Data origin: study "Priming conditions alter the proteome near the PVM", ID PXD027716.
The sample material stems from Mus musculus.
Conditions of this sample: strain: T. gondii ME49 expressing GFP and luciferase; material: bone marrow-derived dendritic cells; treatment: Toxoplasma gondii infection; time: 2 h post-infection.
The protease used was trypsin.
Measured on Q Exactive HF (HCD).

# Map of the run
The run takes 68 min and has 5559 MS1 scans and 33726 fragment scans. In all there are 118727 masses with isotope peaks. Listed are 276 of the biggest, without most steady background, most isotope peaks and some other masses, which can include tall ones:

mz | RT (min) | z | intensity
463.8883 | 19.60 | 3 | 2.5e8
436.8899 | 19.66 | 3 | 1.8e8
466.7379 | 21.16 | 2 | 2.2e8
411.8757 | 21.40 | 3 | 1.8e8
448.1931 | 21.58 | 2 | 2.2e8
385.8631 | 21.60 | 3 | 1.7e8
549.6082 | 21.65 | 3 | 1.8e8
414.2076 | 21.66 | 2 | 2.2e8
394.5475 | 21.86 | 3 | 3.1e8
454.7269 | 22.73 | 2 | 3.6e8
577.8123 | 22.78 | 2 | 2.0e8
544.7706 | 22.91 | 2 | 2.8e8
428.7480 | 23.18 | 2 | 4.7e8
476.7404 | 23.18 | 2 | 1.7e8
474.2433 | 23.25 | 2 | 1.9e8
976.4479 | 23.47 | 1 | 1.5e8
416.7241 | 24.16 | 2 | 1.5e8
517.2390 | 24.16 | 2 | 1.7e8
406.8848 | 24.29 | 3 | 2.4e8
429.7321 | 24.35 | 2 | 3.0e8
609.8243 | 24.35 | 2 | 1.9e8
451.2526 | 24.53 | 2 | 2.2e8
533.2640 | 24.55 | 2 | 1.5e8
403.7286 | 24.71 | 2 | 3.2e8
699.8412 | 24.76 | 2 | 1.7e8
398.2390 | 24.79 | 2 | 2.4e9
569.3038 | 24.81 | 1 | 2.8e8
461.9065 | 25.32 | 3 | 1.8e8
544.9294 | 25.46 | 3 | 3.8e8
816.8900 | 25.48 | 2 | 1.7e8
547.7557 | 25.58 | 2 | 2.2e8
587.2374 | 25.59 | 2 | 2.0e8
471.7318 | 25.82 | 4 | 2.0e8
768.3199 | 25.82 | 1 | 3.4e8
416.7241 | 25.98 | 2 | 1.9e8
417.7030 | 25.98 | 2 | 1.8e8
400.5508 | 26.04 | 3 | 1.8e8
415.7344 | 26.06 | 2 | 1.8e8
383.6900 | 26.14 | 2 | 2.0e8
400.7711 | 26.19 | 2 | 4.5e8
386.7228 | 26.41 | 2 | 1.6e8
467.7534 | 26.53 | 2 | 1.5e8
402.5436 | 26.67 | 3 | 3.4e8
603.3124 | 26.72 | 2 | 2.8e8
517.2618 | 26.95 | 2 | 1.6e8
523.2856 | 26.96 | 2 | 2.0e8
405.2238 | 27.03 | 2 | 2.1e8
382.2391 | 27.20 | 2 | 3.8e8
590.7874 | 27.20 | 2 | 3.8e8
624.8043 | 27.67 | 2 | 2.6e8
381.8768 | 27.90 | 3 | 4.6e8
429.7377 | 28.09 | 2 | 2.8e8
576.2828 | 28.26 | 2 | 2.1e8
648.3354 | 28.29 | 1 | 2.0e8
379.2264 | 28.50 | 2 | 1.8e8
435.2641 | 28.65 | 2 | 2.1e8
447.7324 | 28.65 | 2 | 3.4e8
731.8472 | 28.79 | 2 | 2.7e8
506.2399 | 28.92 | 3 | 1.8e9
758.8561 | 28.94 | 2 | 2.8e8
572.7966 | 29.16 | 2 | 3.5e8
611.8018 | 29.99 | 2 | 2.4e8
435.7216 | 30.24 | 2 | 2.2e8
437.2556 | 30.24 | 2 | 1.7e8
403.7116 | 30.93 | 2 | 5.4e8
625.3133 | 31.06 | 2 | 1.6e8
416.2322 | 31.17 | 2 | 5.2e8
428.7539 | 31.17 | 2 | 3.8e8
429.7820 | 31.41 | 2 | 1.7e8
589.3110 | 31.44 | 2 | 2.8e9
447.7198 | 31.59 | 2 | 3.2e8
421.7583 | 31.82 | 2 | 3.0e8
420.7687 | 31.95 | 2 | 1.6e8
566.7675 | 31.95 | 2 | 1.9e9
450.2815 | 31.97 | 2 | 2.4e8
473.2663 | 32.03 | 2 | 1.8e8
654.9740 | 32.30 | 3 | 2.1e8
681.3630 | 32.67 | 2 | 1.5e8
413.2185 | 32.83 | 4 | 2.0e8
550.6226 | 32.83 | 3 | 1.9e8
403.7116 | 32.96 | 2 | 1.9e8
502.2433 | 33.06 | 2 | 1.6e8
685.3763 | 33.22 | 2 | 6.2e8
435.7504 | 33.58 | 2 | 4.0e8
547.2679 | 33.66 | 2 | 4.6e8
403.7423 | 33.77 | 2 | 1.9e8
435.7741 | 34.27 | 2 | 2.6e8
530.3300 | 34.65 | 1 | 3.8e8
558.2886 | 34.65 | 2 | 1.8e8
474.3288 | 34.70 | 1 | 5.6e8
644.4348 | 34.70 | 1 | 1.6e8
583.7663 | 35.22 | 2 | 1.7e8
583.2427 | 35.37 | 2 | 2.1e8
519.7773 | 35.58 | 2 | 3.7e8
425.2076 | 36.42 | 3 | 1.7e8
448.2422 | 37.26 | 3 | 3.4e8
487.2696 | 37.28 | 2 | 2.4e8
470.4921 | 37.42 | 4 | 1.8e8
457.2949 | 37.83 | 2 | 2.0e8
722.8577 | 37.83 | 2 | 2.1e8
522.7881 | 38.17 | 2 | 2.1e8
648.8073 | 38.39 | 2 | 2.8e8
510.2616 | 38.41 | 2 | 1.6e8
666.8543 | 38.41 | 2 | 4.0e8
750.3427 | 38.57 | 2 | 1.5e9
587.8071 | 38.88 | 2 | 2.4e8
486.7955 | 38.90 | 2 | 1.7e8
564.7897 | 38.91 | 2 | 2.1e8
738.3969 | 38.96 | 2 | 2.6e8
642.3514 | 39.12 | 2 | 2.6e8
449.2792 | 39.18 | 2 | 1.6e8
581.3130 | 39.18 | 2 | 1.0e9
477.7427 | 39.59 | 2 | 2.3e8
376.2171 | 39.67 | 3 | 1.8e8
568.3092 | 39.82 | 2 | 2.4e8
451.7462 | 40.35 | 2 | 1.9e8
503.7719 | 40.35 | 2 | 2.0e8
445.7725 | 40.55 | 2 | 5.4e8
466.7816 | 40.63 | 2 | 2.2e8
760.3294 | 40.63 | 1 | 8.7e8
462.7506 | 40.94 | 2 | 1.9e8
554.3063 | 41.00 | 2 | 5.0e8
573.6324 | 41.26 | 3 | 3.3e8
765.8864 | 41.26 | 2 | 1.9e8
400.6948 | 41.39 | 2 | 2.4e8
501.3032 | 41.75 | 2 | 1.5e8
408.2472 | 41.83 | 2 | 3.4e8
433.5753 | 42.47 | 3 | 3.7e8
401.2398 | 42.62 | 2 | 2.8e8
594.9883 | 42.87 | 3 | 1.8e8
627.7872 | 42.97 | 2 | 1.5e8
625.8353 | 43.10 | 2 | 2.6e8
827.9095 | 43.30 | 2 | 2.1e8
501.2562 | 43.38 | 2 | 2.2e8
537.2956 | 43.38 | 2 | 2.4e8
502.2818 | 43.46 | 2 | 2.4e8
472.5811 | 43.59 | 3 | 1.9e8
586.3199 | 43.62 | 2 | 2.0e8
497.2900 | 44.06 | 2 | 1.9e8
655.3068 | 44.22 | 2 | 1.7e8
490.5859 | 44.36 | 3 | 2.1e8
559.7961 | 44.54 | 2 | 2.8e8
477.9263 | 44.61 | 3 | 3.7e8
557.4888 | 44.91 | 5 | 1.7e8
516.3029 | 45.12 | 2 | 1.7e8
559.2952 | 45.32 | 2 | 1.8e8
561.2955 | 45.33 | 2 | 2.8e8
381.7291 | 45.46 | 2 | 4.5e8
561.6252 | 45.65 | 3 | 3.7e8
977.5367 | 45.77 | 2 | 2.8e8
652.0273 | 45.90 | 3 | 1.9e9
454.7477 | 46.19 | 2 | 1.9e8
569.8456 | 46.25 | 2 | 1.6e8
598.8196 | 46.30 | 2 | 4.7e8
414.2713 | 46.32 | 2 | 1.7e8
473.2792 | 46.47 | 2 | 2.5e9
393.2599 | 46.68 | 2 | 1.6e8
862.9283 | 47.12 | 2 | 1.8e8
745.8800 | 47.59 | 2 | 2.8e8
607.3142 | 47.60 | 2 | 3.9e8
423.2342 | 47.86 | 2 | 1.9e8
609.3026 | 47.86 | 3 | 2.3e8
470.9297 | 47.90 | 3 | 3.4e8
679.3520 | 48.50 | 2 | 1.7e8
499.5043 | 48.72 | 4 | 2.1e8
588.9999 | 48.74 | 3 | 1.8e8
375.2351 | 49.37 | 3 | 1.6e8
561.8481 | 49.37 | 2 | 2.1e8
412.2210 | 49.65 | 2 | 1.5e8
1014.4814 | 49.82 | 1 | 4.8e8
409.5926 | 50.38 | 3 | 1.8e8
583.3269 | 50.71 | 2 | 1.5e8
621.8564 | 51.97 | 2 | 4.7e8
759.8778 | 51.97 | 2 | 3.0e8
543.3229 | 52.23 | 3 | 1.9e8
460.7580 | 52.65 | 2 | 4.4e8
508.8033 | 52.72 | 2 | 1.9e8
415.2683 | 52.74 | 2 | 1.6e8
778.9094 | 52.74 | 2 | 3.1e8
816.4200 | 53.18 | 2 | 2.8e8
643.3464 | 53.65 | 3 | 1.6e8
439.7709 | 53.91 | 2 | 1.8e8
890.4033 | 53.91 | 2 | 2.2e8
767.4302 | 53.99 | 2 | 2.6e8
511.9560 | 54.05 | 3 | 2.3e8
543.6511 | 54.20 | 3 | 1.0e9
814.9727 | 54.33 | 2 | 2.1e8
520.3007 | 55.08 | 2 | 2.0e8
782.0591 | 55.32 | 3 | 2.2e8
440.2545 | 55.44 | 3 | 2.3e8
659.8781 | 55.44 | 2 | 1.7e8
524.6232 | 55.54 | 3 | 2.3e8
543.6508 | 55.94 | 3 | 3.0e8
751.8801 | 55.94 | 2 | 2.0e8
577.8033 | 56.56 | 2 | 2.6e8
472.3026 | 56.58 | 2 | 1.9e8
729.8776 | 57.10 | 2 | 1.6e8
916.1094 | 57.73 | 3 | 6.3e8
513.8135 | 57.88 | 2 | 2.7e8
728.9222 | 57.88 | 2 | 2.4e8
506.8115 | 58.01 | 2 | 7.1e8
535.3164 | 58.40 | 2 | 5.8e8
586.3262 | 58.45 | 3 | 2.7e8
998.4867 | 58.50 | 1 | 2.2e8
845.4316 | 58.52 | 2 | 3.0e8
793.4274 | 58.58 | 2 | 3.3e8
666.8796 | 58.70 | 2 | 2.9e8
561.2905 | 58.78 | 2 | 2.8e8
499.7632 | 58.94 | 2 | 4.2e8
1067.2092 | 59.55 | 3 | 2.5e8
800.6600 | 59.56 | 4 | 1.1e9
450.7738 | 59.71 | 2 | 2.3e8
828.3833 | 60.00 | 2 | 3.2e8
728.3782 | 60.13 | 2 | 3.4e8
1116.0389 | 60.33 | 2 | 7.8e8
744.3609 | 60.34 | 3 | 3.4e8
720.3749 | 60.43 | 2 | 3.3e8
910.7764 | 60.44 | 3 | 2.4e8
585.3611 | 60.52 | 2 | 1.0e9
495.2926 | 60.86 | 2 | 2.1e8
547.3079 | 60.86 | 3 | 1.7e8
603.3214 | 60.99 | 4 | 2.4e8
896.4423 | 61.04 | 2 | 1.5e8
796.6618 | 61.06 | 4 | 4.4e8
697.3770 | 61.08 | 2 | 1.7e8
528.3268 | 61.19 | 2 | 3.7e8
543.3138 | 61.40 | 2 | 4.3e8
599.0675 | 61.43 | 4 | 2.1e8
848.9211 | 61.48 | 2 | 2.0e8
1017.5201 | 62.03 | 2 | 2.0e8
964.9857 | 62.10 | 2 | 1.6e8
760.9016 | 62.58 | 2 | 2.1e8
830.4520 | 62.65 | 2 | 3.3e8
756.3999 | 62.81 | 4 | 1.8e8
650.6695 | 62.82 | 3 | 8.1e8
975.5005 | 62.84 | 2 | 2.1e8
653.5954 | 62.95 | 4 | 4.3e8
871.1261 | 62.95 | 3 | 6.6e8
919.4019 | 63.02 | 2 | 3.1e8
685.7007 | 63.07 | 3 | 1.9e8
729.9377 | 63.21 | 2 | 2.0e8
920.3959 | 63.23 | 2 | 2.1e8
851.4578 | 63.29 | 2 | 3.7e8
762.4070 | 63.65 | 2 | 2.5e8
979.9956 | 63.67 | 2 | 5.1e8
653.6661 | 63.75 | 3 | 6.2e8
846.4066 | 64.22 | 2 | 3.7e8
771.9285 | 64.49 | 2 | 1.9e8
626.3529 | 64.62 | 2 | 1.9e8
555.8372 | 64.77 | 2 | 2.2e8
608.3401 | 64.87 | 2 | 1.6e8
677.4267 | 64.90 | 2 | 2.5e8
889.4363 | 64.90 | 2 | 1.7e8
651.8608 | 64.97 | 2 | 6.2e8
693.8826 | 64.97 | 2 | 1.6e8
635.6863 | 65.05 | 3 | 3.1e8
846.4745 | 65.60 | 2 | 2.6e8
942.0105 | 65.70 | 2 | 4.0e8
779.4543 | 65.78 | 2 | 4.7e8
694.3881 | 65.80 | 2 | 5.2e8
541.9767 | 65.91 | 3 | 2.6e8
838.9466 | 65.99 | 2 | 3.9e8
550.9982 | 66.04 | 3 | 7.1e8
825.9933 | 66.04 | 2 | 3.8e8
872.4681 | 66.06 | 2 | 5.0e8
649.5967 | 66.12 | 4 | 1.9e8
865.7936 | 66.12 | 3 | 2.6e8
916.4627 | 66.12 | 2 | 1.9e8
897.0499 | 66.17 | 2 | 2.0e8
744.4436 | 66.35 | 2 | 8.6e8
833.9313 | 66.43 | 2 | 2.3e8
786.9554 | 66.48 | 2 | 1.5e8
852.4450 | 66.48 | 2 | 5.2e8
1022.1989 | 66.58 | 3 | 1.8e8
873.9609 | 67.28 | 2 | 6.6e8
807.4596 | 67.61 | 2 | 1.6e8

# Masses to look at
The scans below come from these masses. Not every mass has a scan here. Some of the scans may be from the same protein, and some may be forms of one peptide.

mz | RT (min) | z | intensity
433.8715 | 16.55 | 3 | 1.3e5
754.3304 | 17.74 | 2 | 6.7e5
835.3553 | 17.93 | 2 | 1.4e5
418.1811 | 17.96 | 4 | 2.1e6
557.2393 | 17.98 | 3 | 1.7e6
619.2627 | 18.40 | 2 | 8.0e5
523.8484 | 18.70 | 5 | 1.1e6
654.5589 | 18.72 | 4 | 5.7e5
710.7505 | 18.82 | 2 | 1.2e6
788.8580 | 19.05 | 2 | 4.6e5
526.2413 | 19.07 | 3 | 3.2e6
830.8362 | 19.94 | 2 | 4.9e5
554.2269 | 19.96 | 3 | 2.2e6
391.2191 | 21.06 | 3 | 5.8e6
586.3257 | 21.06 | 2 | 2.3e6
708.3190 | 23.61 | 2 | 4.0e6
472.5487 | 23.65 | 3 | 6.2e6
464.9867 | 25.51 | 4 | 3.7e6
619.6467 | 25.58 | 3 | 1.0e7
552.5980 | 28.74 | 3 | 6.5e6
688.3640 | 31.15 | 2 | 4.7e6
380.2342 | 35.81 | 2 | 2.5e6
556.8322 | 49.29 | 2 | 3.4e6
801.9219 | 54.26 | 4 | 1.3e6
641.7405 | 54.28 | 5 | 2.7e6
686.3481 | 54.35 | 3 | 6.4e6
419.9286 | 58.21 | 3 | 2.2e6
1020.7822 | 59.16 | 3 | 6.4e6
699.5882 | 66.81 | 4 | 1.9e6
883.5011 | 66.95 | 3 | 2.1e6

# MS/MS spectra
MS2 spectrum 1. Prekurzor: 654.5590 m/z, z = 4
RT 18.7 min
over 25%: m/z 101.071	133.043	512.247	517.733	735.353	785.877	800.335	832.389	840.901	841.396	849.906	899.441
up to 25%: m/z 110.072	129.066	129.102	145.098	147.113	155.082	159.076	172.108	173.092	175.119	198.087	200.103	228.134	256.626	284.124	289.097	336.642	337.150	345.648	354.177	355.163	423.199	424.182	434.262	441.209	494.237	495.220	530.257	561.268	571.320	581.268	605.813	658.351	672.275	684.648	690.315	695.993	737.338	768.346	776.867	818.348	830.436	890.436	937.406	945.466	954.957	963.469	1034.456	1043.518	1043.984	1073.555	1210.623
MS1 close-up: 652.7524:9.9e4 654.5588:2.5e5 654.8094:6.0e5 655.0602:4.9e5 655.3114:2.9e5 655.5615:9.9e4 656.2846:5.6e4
Candidates, best first:
- QATASAC[Carbamidomethyl]QVQTGSDHKDTASHSSLK: confident, 99%
Fragment matches:
101.071	a1
110.072	imm(H)
129.102	y1-H2O
133.043	imm(C(cam))
145.098	AT-CO internal
147.113	y1
155.082	AT-H2O internal
159.076	AS internal
172.108	a2
173.092	AT internal
200.103	b2
228.134	QV internal
284.124	b3-NH3
289.097	C[Carbamidomethyl]Q internal
354.177	b4-H2O
355.163	b4-NH3
434.262	y4
441.209	b5-H2O
512.247	b6-H2O
530.257	b6
571.320	y5
605.813	y11^2+
658.351	y6
672.275	b7-H2O
695.993	y19^3+
735.353	y14^2+
776.867	y15-H2O^2+
785.877	y15^2+
800.335	b8-H2O
818.348	b8
830.436	y8
840.901	y16-H2O^2+
841.396	y16-NH3^2+
849.906	y16^2+
890.436	y17-H2O^2+
899.441	y17^2+
945.466	y9
954.957	y18-NH3^2+
963.469	y18^2+
1073.555	y10
1210.623	y11

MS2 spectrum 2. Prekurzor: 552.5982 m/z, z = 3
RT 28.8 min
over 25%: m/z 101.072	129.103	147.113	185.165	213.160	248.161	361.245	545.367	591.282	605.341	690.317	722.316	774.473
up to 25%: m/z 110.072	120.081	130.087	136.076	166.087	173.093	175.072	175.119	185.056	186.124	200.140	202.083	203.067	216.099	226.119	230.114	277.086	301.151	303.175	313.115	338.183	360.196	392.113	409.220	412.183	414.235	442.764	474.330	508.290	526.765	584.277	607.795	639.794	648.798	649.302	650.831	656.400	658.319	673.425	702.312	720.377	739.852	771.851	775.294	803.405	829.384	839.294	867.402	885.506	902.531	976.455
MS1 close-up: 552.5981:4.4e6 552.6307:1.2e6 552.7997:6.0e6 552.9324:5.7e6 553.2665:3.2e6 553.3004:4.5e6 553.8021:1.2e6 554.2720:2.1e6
Candidates, best first:
- LVM[Oxidation]EDGKM[Oxidation]DPVAYR: confident, 99%
Fragment matches:
136.076	imm(Y)
175.119	y1
185.165	a2
213.160	b2
301.151	DGK internal
303.175	y5^2+
338.183	y2
360.196	b3
392.113	M[Oxidation]ED internal
409.220	y3
508.290	y4
526.765	y9^2+
584.277	y10^2+
605.341	y5
639.794	y11-H2O^2+
648.798	y11^2+
649.302	y11^2+ iso1
690.317	y12-CH4SO^2+
722.316	y12^2+
739.852	y13-CH4SO^2+
771.851	y13^2+
803.405	y7-CH4SO
867.402	y7
Likely also present: DSQTQAILTK (2+, m/z 552.80): y1 147.113, b2 203.067, y2 248.161, y3 361.245, y4 474.330, y5 545.367, y6 673.425, y7 774.473, y8 902.531

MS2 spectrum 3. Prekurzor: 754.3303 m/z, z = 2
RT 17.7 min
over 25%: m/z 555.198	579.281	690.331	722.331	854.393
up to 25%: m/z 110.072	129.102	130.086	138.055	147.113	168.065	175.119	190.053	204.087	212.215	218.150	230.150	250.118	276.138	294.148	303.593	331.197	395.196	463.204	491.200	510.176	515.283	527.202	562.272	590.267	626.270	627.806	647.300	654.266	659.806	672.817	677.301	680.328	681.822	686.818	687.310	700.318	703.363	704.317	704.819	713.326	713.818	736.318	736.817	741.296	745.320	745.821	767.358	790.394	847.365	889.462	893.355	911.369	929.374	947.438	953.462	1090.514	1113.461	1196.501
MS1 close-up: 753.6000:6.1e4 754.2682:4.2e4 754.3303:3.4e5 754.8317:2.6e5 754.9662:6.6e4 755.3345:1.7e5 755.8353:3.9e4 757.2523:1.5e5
Candidates, best first:
- [Acetyl]-M[Oxidation]NNHVSSTPSTM[Oxidation]K: confident, 99%
Fragment matches:
110.072	imm(H)
129.102	y1-H2O
130.086	y1-NH3
147.113	y1
190.053	b1
230.150	y2-CH4SO
276.138	y2-H2O
294.148	y2
331.197	y3-CH4SO
395.196	y3
491.200	b4-CH4SO
515.283	y5-CH4SO
527.202	a4
555.198	b4
579.281	y5
590.267	b5-CH4SO
626.270	a5
627.806	y12-CH4SO^2+
654.266	b5
659.806	y12^2+
677.301	b6-CH4SO
680.328	y6
703.363	y7-CH4SO
722.331	parent-CH4SO^2+
741.296	b6
745.320	parent-H2O^2+
745.821	parent-NH3^2+
767.358	y7
790.394	y8-CH4SO
854.393	y8
889.462	y9-CH4SO
911.369	b8-H2O
929.374	b8
953.462	y9
1090.514	y10
1113.461	b10
1196.501	b11-H2O

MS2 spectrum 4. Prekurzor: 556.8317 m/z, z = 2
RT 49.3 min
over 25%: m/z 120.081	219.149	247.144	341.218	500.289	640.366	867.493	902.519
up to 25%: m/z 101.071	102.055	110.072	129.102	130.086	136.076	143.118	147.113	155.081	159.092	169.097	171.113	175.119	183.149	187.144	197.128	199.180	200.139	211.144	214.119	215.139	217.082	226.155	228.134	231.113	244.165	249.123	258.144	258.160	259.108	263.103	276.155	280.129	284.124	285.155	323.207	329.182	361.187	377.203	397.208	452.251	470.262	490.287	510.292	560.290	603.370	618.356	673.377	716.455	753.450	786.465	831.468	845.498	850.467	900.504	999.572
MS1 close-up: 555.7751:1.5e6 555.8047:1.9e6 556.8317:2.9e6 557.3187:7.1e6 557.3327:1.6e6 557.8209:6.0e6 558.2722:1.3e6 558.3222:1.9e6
Candidates, best first:
- LPGELLITEK: confident, 99%
Fragment matches:
102.055	imm(E)
129.102	y1-H2O
130.086	y1-NH3
147.113	y1
183.149	a2
211.144	b2
258.144	y2-H2O
276.155	y2
284.124	PGE internal
377.203	y3
397.208	b4
490.287	y4
500.289	y9^2+
510.292	b5
603.370	y5
716.455	y6
845.498	y7
902.519	y8
999.572	y9
Likely also present: FVNLGIEPPK (2+, m/z 557.32): y2 244.165, b2 247.144, y3 341.218, b3 361.187, y4 470.262, y6 640.366, y7 753.450, y8 867.493

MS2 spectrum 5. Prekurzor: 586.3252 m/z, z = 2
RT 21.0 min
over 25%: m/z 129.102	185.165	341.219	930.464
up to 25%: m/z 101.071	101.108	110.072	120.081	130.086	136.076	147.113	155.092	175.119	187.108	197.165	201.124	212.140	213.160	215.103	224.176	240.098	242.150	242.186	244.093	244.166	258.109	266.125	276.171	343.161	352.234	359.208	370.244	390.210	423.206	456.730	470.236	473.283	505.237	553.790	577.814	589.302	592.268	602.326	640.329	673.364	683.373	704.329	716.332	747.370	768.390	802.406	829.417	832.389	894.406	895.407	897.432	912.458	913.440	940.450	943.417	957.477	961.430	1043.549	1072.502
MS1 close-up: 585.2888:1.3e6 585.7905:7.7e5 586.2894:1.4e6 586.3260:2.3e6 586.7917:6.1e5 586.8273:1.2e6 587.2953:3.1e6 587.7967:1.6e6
Candidates, best first:
- KLQEAEANLR: confident, 99%
Fragment matches:
101.071	imm(Q)
101.108	a1
175.119	y1
224.176	b2-H2O
242.186	b2
352.234	b3-H2O
370.244	b3
456.730	y8-H2O^2+
473.283	y4
577.814	parent-NH3^2+
602.326	y5
673.364	y6
802.406	y7
912.458	y8-H2O
913.440	y8-NH3
930.464	y8
1043.549	y9
Likely also present: IVEQDTM[Oxidation]PPK (2+, m/z 587.30): y1 147.113, b2 213.160, y2 244.166, y3 341.219, y5 589.302, y6 704.329, y7 832.389, y8 961.430

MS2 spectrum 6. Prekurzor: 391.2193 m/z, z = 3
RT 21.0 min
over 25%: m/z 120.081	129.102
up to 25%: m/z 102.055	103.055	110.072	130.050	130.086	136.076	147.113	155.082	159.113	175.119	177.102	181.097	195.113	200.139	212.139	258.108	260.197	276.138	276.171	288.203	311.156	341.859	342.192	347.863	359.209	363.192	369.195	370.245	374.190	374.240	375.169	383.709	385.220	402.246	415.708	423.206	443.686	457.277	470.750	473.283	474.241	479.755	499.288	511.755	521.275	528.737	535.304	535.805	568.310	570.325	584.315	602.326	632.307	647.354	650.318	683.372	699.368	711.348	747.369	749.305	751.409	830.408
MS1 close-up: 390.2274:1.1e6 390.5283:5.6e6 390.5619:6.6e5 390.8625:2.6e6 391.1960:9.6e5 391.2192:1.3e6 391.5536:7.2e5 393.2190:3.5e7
Same neutral mass as scan 5, in a different charge state and at about the same time. Shared peaks include that scan's b3, y1, y4 and y5.
Candidates, best first:
- KLQEAEANLR: probable, 90%
Fragment matches:
102.055	imm(E)
175.119	y1
288.203	y2
370.245	b3
385.220	parent-H2O^3+
402.246	y3
473.283	y4
499.288	b4
570.325	b5
584.315	y5-H2O
602.326	y5
699.368	b6
Likely also present: FKM[Oxidation]PEM[Oxidation]NIK (3+, m/z 390.53): y1 147.113, y2 260.197, b2 276.171, y3 374.240, b3 423.206, y4 521.275, y5 650.318, y6 747.369

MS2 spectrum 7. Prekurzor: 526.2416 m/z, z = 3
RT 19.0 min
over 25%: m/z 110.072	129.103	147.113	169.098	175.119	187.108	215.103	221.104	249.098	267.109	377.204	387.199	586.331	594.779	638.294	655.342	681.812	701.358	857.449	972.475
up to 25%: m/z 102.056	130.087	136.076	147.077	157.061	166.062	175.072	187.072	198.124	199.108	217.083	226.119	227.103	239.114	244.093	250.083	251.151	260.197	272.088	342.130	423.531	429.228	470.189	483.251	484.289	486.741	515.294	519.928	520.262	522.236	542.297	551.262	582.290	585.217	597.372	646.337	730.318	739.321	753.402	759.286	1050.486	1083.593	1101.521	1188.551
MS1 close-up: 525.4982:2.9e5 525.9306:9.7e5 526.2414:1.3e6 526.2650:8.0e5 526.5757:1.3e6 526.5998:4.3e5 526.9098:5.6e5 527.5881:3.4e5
Candidates, best first:
- VDSSSEDGVDAKPDR: confident, 99%
Fragment matches:
102.056	imm(E)
175.119	y1
187.108	a2
215.103	b2
387.199	y3
429.228	y8^2+
486.741	y9^2+
515.294	y4
551.262	y10^2+
586.331	y5
594.779	y11^2+
638.294	y12^2+
681.812	y13^2+
701.358	y6
730.318	y14-H2O^2+
739.321	y14^2+
759.286	b8-H2O
857.449	y8
972.475	y9
1101.521	y10
1188.551	y11

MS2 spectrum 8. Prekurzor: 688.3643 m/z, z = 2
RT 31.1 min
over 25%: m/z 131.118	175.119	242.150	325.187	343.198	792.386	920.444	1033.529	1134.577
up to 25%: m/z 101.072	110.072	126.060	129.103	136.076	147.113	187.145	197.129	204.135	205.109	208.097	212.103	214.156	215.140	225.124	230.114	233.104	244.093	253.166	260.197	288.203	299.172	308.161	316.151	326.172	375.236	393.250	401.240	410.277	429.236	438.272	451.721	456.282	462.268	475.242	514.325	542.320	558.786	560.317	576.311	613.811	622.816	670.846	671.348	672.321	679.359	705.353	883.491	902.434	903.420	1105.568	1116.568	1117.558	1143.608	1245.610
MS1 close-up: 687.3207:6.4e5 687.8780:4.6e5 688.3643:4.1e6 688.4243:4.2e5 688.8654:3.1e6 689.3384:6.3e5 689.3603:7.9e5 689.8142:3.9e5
Candidates, best first:
- LQTLQSENSSLR: confident, 99%
Fragment matches:
101.072	imm(Q)
175.119	y1
187.145	TL-CO internal
197.129	TL-H2O internal
212.103	QT-H2O internal
214.156	a2
215.140	TL internal
225.124	b2-NH3
230.114	QT internal
242.150	b2
244.093	EN internal
288.203	y2
325.187	b3-H2O
326.172	b3-NH3
343.198	b3
375.236	y3
438.272	b4-H2O
451.721	y8-H2O^2+
456.282	b4
462.268	y4
558.786	y10-H2O^2+
576.311	y5
622.816	y11-H2O^2+
679.359	parent-H2O^2+
705.353	y6
792.386	y7
902.434	y8-H2O
903.420	y8-NH3
920.444	y8
1033.529	y9
1116.568	y10-H2O
1117.558	y10-NH3
1134.577	y10
1245.610	y11-NH3

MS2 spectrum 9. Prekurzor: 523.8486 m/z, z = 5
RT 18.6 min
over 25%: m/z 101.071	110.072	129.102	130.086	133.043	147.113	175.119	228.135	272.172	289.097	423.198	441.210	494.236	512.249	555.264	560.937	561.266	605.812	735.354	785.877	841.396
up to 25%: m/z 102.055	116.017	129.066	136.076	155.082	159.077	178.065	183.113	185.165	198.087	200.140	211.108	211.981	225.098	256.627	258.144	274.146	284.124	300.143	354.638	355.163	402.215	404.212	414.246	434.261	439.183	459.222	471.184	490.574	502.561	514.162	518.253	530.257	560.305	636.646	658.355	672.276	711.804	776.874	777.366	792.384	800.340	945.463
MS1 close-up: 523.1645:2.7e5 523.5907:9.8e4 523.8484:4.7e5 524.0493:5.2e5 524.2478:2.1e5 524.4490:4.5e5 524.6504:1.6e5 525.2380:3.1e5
Same neutral mass as scan 1, in a different charge state and at about the same time. Shared peaks include scan 1's b6, y1, y4, y6, y9, y11^2+, y14^2+ and y15^2+.
Candidates, best first:
- QATASAC[Carbamidomethyl]QVQTGSDHKDTASHSSLK: probable, 90%
Fragment matches:
101.071	a1
110.072	imm(H)
129.102	y1-H2O
130.086	y1-NH3
133.043	imm(C(cam))
147.113	y1
284.124	b3-NH3
355.163	b4-NH3
404.212	y11^3+
434.261	y4
441.210	b5-H2O
459.222	b5
490.574	y14^3+
512.249	b6-H2O
530.257	b6
605.812	y11^2+
658.355	y6
672.276	b7-H2O
735.354	y14^2+
776.874	y15-H2O^2+
777.366	y15-NH3^2+
785.877	y15^2+
800.340	b8-H2O
841.396	y16-NH3^2+
945.463	y9

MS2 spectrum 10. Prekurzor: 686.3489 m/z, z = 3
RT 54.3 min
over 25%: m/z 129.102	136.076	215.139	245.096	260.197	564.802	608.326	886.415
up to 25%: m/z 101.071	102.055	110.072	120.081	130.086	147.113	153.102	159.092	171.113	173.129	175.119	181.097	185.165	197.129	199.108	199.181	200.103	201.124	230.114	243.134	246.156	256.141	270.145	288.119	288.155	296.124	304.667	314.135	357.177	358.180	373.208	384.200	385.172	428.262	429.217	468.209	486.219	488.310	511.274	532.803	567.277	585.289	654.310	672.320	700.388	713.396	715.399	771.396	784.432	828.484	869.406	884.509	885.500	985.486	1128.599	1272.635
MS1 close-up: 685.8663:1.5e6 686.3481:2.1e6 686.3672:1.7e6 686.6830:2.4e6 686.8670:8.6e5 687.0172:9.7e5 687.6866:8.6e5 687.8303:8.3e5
Candidates, best first:
- PTDATVSLSSLVDYPHQAR: confident, 99%
Fragment matches:
101.071	imm(Q)
110.072	imm(H)
136.076	imm(Y)
171.113	a2
175.119	y1
181.097	b2-H2O
199.108	b2
246.156	y2
256.141	y4^2+
270.145	TVS-H2O internal
288.119	TDA internal
288.155	TVS internal
296.124	b3-H2O
304.667	y5^2+
314.135	b3
357.177	a4
385.172	b4
468.209	b5-H2O
486.219	b5
511.274	y4
567.277	b6-H2O
585.289	b6
608.326	y5
654.310	b7-H2O
672.320	b7
771.396	y6
886.415	y7
985.486	y8
1272.635	y11

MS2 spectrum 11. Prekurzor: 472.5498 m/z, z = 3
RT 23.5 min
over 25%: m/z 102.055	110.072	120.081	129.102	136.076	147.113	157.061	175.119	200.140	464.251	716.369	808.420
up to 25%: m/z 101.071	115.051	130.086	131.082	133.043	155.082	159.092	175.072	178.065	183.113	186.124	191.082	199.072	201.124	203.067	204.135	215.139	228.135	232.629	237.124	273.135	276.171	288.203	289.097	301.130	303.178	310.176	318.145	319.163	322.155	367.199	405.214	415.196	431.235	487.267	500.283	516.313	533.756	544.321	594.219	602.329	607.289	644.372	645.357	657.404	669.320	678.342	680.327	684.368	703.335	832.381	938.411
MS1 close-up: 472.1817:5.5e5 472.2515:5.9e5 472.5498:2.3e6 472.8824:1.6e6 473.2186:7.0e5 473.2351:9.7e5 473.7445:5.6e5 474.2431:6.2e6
Candidates, best first:
- SDFKEESEPGYK: confident, 99%
Fragment matches:
102.055	imm(E)
120.081	imm(F)
129.102	y1-H2O
130.086	y1-NH3
136.076	imm(Y)
147.113	y1
175.072	a2
203.067	b2
232.629	y4^2+
310.176	y2
318.145	PGY internal
367.199	y3
405.214	FKE internal
464.251	y4
533.756	y9^2+
607.289	y10^2+
680.327	y6
938.411	y8

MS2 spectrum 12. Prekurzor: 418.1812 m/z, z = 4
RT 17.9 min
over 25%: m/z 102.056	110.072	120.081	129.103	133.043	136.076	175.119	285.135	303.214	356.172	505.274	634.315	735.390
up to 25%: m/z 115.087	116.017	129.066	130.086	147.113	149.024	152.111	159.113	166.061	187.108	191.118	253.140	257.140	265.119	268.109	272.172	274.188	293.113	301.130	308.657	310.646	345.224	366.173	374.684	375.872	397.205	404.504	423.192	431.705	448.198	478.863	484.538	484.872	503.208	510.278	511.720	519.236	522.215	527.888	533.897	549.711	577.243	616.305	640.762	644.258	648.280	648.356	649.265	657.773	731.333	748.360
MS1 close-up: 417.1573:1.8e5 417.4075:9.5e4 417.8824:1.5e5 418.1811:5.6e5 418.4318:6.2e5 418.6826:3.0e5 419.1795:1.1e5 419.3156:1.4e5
Candidates, best first:
- AFHYEC[Carbamidomethyl]NNESDKR: confident, 99%
Fragment matches:
102.056	imm(E)
110.072	imm(H)
120.081	imm(F)
133.043	imm(C(cam))
136.076	imm(Y)
152.111	y2^2+
175.119	y1
191.118	a2
253.140	y4^2+
257.140	FH-CO internal
265.119	YE-CO internal
285.135	FH internal
293.113	YE internal
301.130	HY internal
303.214	y2
308.657	y5-H2O^2+
356.172	b3
366.173	y6-NH3^2+
374.684	y6^2+
423.192	y7-NH3^2+
431.705	y7^2+
448.198	FHY internal
484.538	y11^3+
484.872	y11^3+ iso1
503.208	y8-NH3^2+
505.274	y4
511.720	y8^2+
519.236	b4
577.243	FHYE internal
616.305	y5-H2O
634.315	y5
648.280	b5
649.265	y10-NH3^2+
657.773	y10^2+
731.333	y6-NH3
748.360	y6

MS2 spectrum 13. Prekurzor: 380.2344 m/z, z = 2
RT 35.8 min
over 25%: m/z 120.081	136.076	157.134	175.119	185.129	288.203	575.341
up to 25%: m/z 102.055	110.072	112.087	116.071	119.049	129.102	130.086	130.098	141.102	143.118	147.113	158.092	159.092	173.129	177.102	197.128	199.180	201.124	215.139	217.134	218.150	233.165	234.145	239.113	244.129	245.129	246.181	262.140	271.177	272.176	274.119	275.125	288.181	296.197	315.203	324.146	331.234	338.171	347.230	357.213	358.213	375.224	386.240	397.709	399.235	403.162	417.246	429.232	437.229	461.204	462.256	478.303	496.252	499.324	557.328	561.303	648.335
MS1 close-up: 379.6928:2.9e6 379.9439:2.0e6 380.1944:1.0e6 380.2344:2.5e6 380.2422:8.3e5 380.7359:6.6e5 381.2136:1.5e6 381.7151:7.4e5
Candidates, best first:
- AILSLDK: confident, 98%
Fragment matches:
129.102	y1-H2O
130.086	y1-NH3
147.113	y1
157.134	a2
185.129	b2
244.129	y2-H2O
262.140	y2
357.213	y3-H2O
375.224	y3
429.232	LSLD internal
462.256	y4
557.328	y5-H2O
575.341	y5

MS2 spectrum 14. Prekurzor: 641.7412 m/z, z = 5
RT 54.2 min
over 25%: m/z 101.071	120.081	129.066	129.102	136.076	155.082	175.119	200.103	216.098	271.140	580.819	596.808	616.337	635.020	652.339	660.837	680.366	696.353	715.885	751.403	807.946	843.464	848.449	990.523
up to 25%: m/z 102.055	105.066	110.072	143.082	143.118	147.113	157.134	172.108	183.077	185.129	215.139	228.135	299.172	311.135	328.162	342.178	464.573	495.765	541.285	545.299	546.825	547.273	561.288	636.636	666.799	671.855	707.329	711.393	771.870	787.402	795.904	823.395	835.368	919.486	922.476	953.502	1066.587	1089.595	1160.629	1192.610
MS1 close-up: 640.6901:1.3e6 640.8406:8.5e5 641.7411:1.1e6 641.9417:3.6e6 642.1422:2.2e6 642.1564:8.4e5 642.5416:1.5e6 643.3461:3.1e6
Candidates, best first:
- GAAAQGQTHTVAVQAQALAAQAAVAAHAVQTHR: confident, 99%
Fragment matches:
101.071	a2
110.072	imm(H)
129.066	b2
143.082	AA internal
157.134	AL-CO internal
172.108	a3
175.119	y1
185.129	AL internal
200.103	b3
228.135	VQ internal
271.140	b4
299.172	AVQ internal
328.162	QAQ internal
342.178	AAAQ internal
495.765	y9^2+
541.285	y4
545.299	y10^2+
547.273	b12^2+
580.819	y11^2+
596.808	b13^2+
616.337	y12^2+
660.837	b14^2+
671.855	y13-NH3^2+
680.366	y13^2+
696.353	b15^2+
711.393	y6
715.885	y14^2+
751.403	y15^2+
795.904	b17^2+
807.946	y16^2+
843.464	y17^2+
848.449	y7
919.486	y8
990.523	y9
1089.595	y10
1160.629	y11
1192.610	b13

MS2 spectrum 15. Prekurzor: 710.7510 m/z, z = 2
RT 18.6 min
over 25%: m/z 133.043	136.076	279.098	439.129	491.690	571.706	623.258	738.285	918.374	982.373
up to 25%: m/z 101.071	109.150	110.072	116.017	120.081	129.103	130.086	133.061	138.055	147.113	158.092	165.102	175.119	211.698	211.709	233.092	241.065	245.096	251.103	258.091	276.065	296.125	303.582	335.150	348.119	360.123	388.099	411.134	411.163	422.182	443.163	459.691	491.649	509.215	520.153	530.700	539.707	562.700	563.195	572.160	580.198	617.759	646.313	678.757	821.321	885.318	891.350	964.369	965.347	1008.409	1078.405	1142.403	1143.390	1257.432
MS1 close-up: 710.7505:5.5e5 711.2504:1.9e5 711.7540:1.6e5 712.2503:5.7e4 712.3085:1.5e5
Candidates, best first:
- YDC[Carbamidomethyl]PM[Oxidation]DNSSC[Carbamidomethyl]R: confident, 99%
Fragment matches:
133.043	imm(C(cam))
136.076	imm(Y)
158.092	y1-NH3
175.119	y1
245.096	PM[Oxidation] internal
251.103	a2
258.091	C[Carbamidomethyl]P internal
276.065	DC[Carbamidomethyl] internal
279.098	b2
335.150	y2
360.123	PM[Oxidation]D internal
411.134	a3
411.163	y7-CH4SO^2+
422.182	y3
439.129	b3
443.163	y7^2+
459.691	y8-CH4SO^2+
491.690	y8^2+
509.215	y4
520.153	DC[Carbamidomethyl]PM[Oxidation] internal
539.707	y9-CH4SO^2+
562.700	y9-H2O^2+
563.195	y9-NH3^2+
571.706	y9^2+
623.258	y5
678.757	parent-CH4SO^2+
738.285	y6
821.321	y7-CH4SO
885.318	y7
918.374	y8-CH4SO
964.369	y8-H2O
965.347	y8-NH3
982.373	y8
1078.405	y9-CH4SO
1142.403	y9
1257.432	y10

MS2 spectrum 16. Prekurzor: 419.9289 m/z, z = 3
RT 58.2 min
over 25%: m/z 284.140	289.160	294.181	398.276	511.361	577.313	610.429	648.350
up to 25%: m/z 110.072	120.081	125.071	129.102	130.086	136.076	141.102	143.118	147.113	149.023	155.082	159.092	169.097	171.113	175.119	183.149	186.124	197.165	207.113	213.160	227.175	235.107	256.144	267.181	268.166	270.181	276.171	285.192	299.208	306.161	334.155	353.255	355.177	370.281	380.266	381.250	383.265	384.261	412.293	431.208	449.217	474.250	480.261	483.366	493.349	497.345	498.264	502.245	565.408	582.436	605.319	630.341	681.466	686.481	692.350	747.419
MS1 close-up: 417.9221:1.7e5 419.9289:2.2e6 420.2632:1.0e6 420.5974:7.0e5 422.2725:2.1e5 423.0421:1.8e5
Candidates, best first:
- KGVLLVAPWFK: confident, 99%
Fragment matches:
120.081	imm(F)
129.102	y1-H2O
130.086	y1-NH3
143.118	VA-CO internal
147.113	y1
159.092	imm(W)
169.097	b2-NH3
171.113	VA internal
186.124	b2
213.160	VL internal
227.175	LL internal
256.144	PW-CO internal
267.181	b3-H2O
268.166	b3-NH3
270.181	GVL internal
276.171	y2-H2O
284.140	PW internal
285.192	b3
289.160	y4^2+
294.181	y2
306.161	WF-CO internal
334.155	WF internal
355.177	APW internal
370.281	a4
380.266	b4-H2O
381.250	b4-NH3
383.265	GVLL internal
398.276	b4
431.208	PWF internal
480.261	y3
483.366	a5
493.349	b5-H2O
502.245	APWF internal
511.361	b5
577.313	y4
582.436	a6
610.429	b6
648.350	y5
681.466	b7
747.419	y6

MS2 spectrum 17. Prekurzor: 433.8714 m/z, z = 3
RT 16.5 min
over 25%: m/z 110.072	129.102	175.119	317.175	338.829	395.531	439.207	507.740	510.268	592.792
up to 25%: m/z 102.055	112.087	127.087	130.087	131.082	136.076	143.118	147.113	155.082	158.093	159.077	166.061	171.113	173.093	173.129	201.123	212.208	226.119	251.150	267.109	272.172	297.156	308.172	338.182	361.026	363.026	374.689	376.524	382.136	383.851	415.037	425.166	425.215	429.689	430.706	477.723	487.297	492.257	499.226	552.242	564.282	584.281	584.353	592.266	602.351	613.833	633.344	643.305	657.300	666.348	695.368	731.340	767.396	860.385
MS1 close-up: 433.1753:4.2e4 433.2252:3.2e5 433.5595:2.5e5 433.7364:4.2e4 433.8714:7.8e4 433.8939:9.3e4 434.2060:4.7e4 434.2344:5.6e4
Candidates, best first:
- NKAEEAM[Oxidation]ATYR: probable, 90%
Fragment matches:
102.055	imm(E)
112.087	imm(R-NH3)
136.076	imm(Y)
158.093	y1-NH3
175.119	y1
226.119	b2-NH3
297.156	b3-NH3
338.182	y2
425.215	b4-H2O
492.257	y4-H2O
510.268	y4
584.281	y10-H2O^2+
643.305	b6
657.300	y5

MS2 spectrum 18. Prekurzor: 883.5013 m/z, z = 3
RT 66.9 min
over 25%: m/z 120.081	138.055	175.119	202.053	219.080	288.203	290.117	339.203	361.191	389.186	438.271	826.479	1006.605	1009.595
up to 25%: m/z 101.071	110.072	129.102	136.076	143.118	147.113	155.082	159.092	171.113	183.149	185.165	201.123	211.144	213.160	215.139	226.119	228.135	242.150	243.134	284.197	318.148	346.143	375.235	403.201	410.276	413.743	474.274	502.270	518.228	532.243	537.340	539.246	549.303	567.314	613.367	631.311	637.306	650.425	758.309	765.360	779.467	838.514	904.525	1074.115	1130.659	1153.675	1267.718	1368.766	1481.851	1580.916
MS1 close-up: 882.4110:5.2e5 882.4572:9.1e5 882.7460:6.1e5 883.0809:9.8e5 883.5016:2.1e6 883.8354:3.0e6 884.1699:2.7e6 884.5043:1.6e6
Candidates, best first:
- AM[Oxidation]AVLEPLQVVITNFPAPKPLDIR: confident, 99%
Fragment matches:
101.071	imm(Q)
120.081	imm(F)
143.118	AV-CO internal
155.082	b2-CH4SO
171.113	AV internal
175.119	y1
183.149	PL-CO internal
185.165	VL-CO internal
211.144	PL internal
213.160	VL internal
215.139	IT internal
219.080	b2
226.119	b3-CH4SO
228.135	QV internal
242.150	LQ internal
243.134	LE internal
284.197	AVL internal
288.203	y2
290.117	b3
318.148	M[Oxidation]AV internal
339.203	PLQ internal
361.191	a4
389.186	b4
438.271	b5-CH4SO
474.274	a5
502.270	b5
537.340	PLQVV internal
567.314	b6-CH4SO
613.367	y5
631.311	b6
650.425	PLQVVI internal
838.514	y7
904.525	y16^2+
1006.605	y9
1009.595	y18^2+
1074.115	y19^2+
1130.659	y20^2+
1153.675	y10
1267.718	y11
1368.766	y12
1481.851	y13
1580.916	y14

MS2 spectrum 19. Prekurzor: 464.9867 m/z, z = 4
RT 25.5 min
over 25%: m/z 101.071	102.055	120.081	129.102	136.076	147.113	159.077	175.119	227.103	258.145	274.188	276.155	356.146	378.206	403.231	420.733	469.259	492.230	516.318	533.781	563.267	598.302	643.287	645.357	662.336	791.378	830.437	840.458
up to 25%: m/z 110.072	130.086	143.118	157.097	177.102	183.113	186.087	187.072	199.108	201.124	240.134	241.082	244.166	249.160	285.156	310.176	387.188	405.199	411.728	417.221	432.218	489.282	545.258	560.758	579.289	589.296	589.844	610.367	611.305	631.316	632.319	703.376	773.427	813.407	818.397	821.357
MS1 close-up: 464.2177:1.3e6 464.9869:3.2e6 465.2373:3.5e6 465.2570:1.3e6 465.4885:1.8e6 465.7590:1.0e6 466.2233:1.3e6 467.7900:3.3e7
Candidates, best first:
- KRPEVTEPEEVASEEK: confident, 99%
Fragment matches:
102.055	imm(E)
129.102	y1-H2O
130.086	y1-NH3
147.113	y1
258.145	y2-H2O
276.155	y2
356.146	EPE internal
387.188	y3-H2O
405.199	y3
411.728	b7-H2O^2+
420.733	b7^2+
469.259	b8^2+
492.230	y4
533.781	b9^2+
545.258	y5-H2O
563.267	y5
589.296	b10-H2O^2+
598.302	b10^2+
610.367	b5
662.336	y6
791.378	y7
840.458	b7

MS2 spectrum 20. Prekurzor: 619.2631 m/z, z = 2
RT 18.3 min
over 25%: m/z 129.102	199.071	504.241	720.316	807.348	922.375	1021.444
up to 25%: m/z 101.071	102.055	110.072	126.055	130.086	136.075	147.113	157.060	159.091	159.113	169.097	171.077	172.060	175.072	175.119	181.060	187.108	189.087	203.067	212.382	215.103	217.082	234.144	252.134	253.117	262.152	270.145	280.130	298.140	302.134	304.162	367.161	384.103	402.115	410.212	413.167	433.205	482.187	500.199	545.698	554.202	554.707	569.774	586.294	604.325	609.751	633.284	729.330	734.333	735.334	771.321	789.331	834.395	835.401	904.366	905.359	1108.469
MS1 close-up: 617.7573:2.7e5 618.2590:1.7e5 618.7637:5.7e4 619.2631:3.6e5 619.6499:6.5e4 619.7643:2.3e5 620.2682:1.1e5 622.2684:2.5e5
Candidates, best first:
- ESVDSSEAEER: confident, 99%
Fragment matches:
102.055	a1
157.060	SS-H2O internal
159.113	SV-CO internal
169.097	SV-H2O internal
175.072	SS internal
175.119	y1
187.108	SV internal
189.087	a2
199.071	b2-H2O
203.067	DS internal
215.103	VD internal
217.082	b2
298.140	b3-H2O
302.134	SVD internal
304.162	y2
413.167	b4-H2O
433.205	y3
500.199	b5-H2O
504.241	y4
633.284	y5
720.316	y6
789.331	y7-H2O
807.348	y7
904.366	y8-H2O
922.375	y8
1021.444	y9
1108.469	y10

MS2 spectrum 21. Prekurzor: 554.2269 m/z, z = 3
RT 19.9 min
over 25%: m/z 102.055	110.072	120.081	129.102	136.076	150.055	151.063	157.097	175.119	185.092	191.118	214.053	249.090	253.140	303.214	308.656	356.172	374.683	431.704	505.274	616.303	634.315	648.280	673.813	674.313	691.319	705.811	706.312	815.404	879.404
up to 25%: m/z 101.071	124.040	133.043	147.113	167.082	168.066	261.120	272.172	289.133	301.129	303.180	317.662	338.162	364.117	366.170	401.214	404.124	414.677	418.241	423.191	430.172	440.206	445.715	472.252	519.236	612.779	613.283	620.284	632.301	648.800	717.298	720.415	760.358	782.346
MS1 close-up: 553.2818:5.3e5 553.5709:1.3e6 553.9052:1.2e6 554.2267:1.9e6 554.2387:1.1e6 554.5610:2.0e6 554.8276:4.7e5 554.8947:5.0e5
Relative to scan 12, the neutral mass is about 9.04 Da lighter. Shared peaks include scan 12's b5, y1, y2, y4, y4^2+, y5, y6^2+ and y7^2+.
Candidates, best first:
- AFHYEC[Trioxidation]NNESDKR: probable, 90%
Fragment matches:
102.055	imm(E)
110.072	imm(H)
120.081	imm(F)
136.076	imm(Y)
175.119	y1
191.118	a2
253.140	y4^2+
301.129	HY internal
303.214	y2
308.656	y5-H2O^2+
317.662	y5^2+
338.162	b3-H2O
356.172	b3
366.170	y6-NH3^2+
374.683	y6^2+
401.214	y3-NH3
418.241	y3
423.191	y7-NH3^2+
430.172	HYE internal
431.704	y7^2+
505.274	y4
519.236	b4
616.303	y5-H2O
620.284	a5
634.315	y5
648.280	b5

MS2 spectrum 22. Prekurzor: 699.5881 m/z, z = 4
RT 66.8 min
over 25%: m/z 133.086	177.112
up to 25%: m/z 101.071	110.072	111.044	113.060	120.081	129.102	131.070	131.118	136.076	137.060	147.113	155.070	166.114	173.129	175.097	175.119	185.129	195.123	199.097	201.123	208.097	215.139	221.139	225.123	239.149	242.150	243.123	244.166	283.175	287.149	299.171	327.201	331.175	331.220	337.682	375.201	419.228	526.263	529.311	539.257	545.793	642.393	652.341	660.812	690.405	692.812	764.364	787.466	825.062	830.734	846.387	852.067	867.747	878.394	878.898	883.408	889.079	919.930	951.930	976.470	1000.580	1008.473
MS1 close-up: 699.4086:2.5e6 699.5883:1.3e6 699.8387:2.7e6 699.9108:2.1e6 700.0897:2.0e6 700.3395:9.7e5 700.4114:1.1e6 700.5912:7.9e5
Candidates, best first:
- LQSLSNHLFEELAM[Oxidation]DVYDEVDRR: probable, 90%
Fragment matches:
101.071	imm(Q)
110.072	imm(H)
120.081	imm(F)
136.076	imm(Y)
166.114	y2^2+
175.119	y1
225.123	b2-NH3
242.150	b2
331.220	y2
337.682	y5^2+
526.263	y8^2+
660.812	y11-CH4SO^2+
692.812	y11^2+
852.067	y21^3+
878.394	y14^2+
878.898	y14^2+ iso1
919.930	y15-CH4SO^2+
951.930	y15^2+
976.470	y16-CH4SO^2+
1008.473	y16^2+

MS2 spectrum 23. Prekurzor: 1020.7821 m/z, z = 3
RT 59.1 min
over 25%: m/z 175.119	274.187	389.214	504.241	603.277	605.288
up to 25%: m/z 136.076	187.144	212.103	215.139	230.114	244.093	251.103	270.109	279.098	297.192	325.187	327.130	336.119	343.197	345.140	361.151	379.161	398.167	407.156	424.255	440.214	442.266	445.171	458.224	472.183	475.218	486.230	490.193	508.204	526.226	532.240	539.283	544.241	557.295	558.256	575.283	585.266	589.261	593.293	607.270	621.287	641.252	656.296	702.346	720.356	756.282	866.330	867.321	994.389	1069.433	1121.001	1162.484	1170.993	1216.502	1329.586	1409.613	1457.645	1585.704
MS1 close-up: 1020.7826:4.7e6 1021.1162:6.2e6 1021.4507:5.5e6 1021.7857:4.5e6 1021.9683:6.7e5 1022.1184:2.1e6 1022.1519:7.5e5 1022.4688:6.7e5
Candidates, best first:
- YDGATIVPGDQGADYQHFIQQC[Trioxidation]TDDVR: probable, 90%
Fragment matches:
136.076	imm(Y)
175.119	y1
187.144	TI-CO internal
212.103	GAT-H2O internal
215.139	TI internal
230.114	GAT internal
244.093	DQ internal
251.103	a2
270.109	PGD internal
274.187	y2
279.098	b2
336.119	b3
343.197	GATI internal
345.140	DGAT internal
379.161	a4
389.214	y3
398.167	PGDQ internal
407.156	b4
486.230	y4-H2O
490.193	b5-H2O
504.241	y4
508.204	b5
526.226	PGDQGA internal
593.293	a6
603.277	b6-H2O
605.288	y5
621.287	b6
702.346	b7-H2O
720.356	b7
756.282	y6
866.330	y7-H2O
867.321	y7-NH3
994.389	y8-H2O
1162.484	y20-NH3^2+
1170.993	y20^2+
1409.613	y11

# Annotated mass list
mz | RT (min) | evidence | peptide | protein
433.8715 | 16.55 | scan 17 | NKAEEAM[Oxidation]ATYR | Arhgap45
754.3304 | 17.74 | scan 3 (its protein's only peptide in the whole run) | [Acetyl]-M[Oxidation]NNHVSSTPSTM[Oxidation]K | Acsl3 (rests on one peptide)
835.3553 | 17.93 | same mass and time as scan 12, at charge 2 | AFHYEC[Carbamidomethyl]NNESDKR | Arhgap45
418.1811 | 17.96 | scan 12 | AFHYEC[Carbamidomethyl]NNESDKR | Arhgap45
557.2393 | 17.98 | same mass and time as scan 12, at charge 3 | AFHYEC[Carbamidomethyl]NNESDKR | Arhgap45
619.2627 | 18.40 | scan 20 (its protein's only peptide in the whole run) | ESVDSSEAEER | RIKEN cDNA 5031439G07 gene (B1APX2) (rests on one peptide)
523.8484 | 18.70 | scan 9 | QATASAC[Carbamidomethyl]QVQTGSDHKDTASHSSLK | Git2
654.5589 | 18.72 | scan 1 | QATASAC[Carbamidomethyl]QVQTGSDHKDTASHSSLK | Git2
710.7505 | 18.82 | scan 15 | YDC[Carbamidomethyl]PM[Oxidation]DNSSC[Carbamidomethyl]R | Pi4k2a
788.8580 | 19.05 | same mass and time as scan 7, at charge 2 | VDSSSEDGVDAKPDR | Casp7
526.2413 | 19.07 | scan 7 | VDSSSEDGVDAKPDR | Casp7
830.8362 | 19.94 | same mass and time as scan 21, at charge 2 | AFHYEC[Trioxidation]NNESDKR | Arhgap45
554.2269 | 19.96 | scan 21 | AFHYEC[Trioxidation]NNESDKR | Arhgap45
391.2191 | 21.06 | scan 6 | KLQEAEANLR | Arhgap45
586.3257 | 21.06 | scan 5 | KLQEAEANLR | Arhgap45
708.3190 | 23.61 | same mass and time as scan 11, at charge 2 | SDFKEESEPGYK | Qars1
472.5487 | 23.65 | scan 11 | SDFKEESEPGYK | Qars1
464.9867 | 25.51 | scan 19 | KRPEVTEPEEVASEEK | Slc16a3
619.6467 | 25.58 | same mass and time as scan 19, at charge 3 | KRPEVTEPEEVASEEK | Slc16a3
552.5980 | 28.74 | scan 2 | LVM[Oxidation]EDGKM[Oxidation]DPVAYR | Qars1
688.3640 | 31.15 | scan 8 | LQTLQSENSSLR | Git2
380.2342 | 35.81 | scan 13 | AILSLDK | Slc23a2
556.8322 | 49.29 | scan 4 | LPGELLITEK | Mtm1
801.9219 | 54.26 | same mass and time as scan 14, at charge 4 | GAAAQGQTHTVAVQAQALAAQAAVAAHAVQTHR | Pi4k2a
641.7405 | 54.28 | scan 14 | GAAAQGQTHTVAVQAQALAAQAAVAAHAVQTHR | Pi4k2a
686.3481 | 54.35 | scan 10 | PTDATVSLSSLVDYPHQAR | Arhgap45
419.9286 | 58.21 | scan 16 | KGVLLVAPWFK | Slc23a2
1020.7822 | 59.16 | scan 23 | YDGATIVPGDQGADYQHFIQQC[Trioxidation]TDDVR | Cotl1
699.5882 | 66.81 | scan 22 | LQSLSNHLFEELAM[Oxidation]DVYDEVDRR | Git2
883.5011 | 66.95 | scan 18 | AM[Oxidation]AVLEPLQVVITNFPAPKPLDIR | Qars1

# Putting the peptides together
- Scans 1, 8, 9 and 22: 3 peptides of ARF GTPase-activating protein GIT2 (Git2, Q9JLQ2). These scans cover residues 269-291, 414-425 and 427-451 of its 708 residues.
- Scans 2, 11 and 18: 3 peptides of Glutamine--tRNA ligase (Qars1, Q8BML9). These scans cover residues 406-419, 568-591 and 617-628 of its 775 residues.
- Scans 5, 6, 10, 12, 17 and 21: 4 peptides of Rho GTPase-activating protein 45 (Arhgap45, Q3TBD2). These scans cover residues 188-200, 393-402, 456-466 and 940-958 of its 1116 residues.
- Scans 13 and 16: 2 peptides of Solute carrier family 23 member 2 (Slc23a2, Q9EPR4). These scans cover residues 178-184 and 351-361 of its 648 residues.
- Scans 14 and 15: 2 peptides of Phosphatidylinositol 4-kinase type 2-alpha (Pi4k2a, Q2TBE6). These scans cover residues 67-99 and 318-328 of its 479 residues.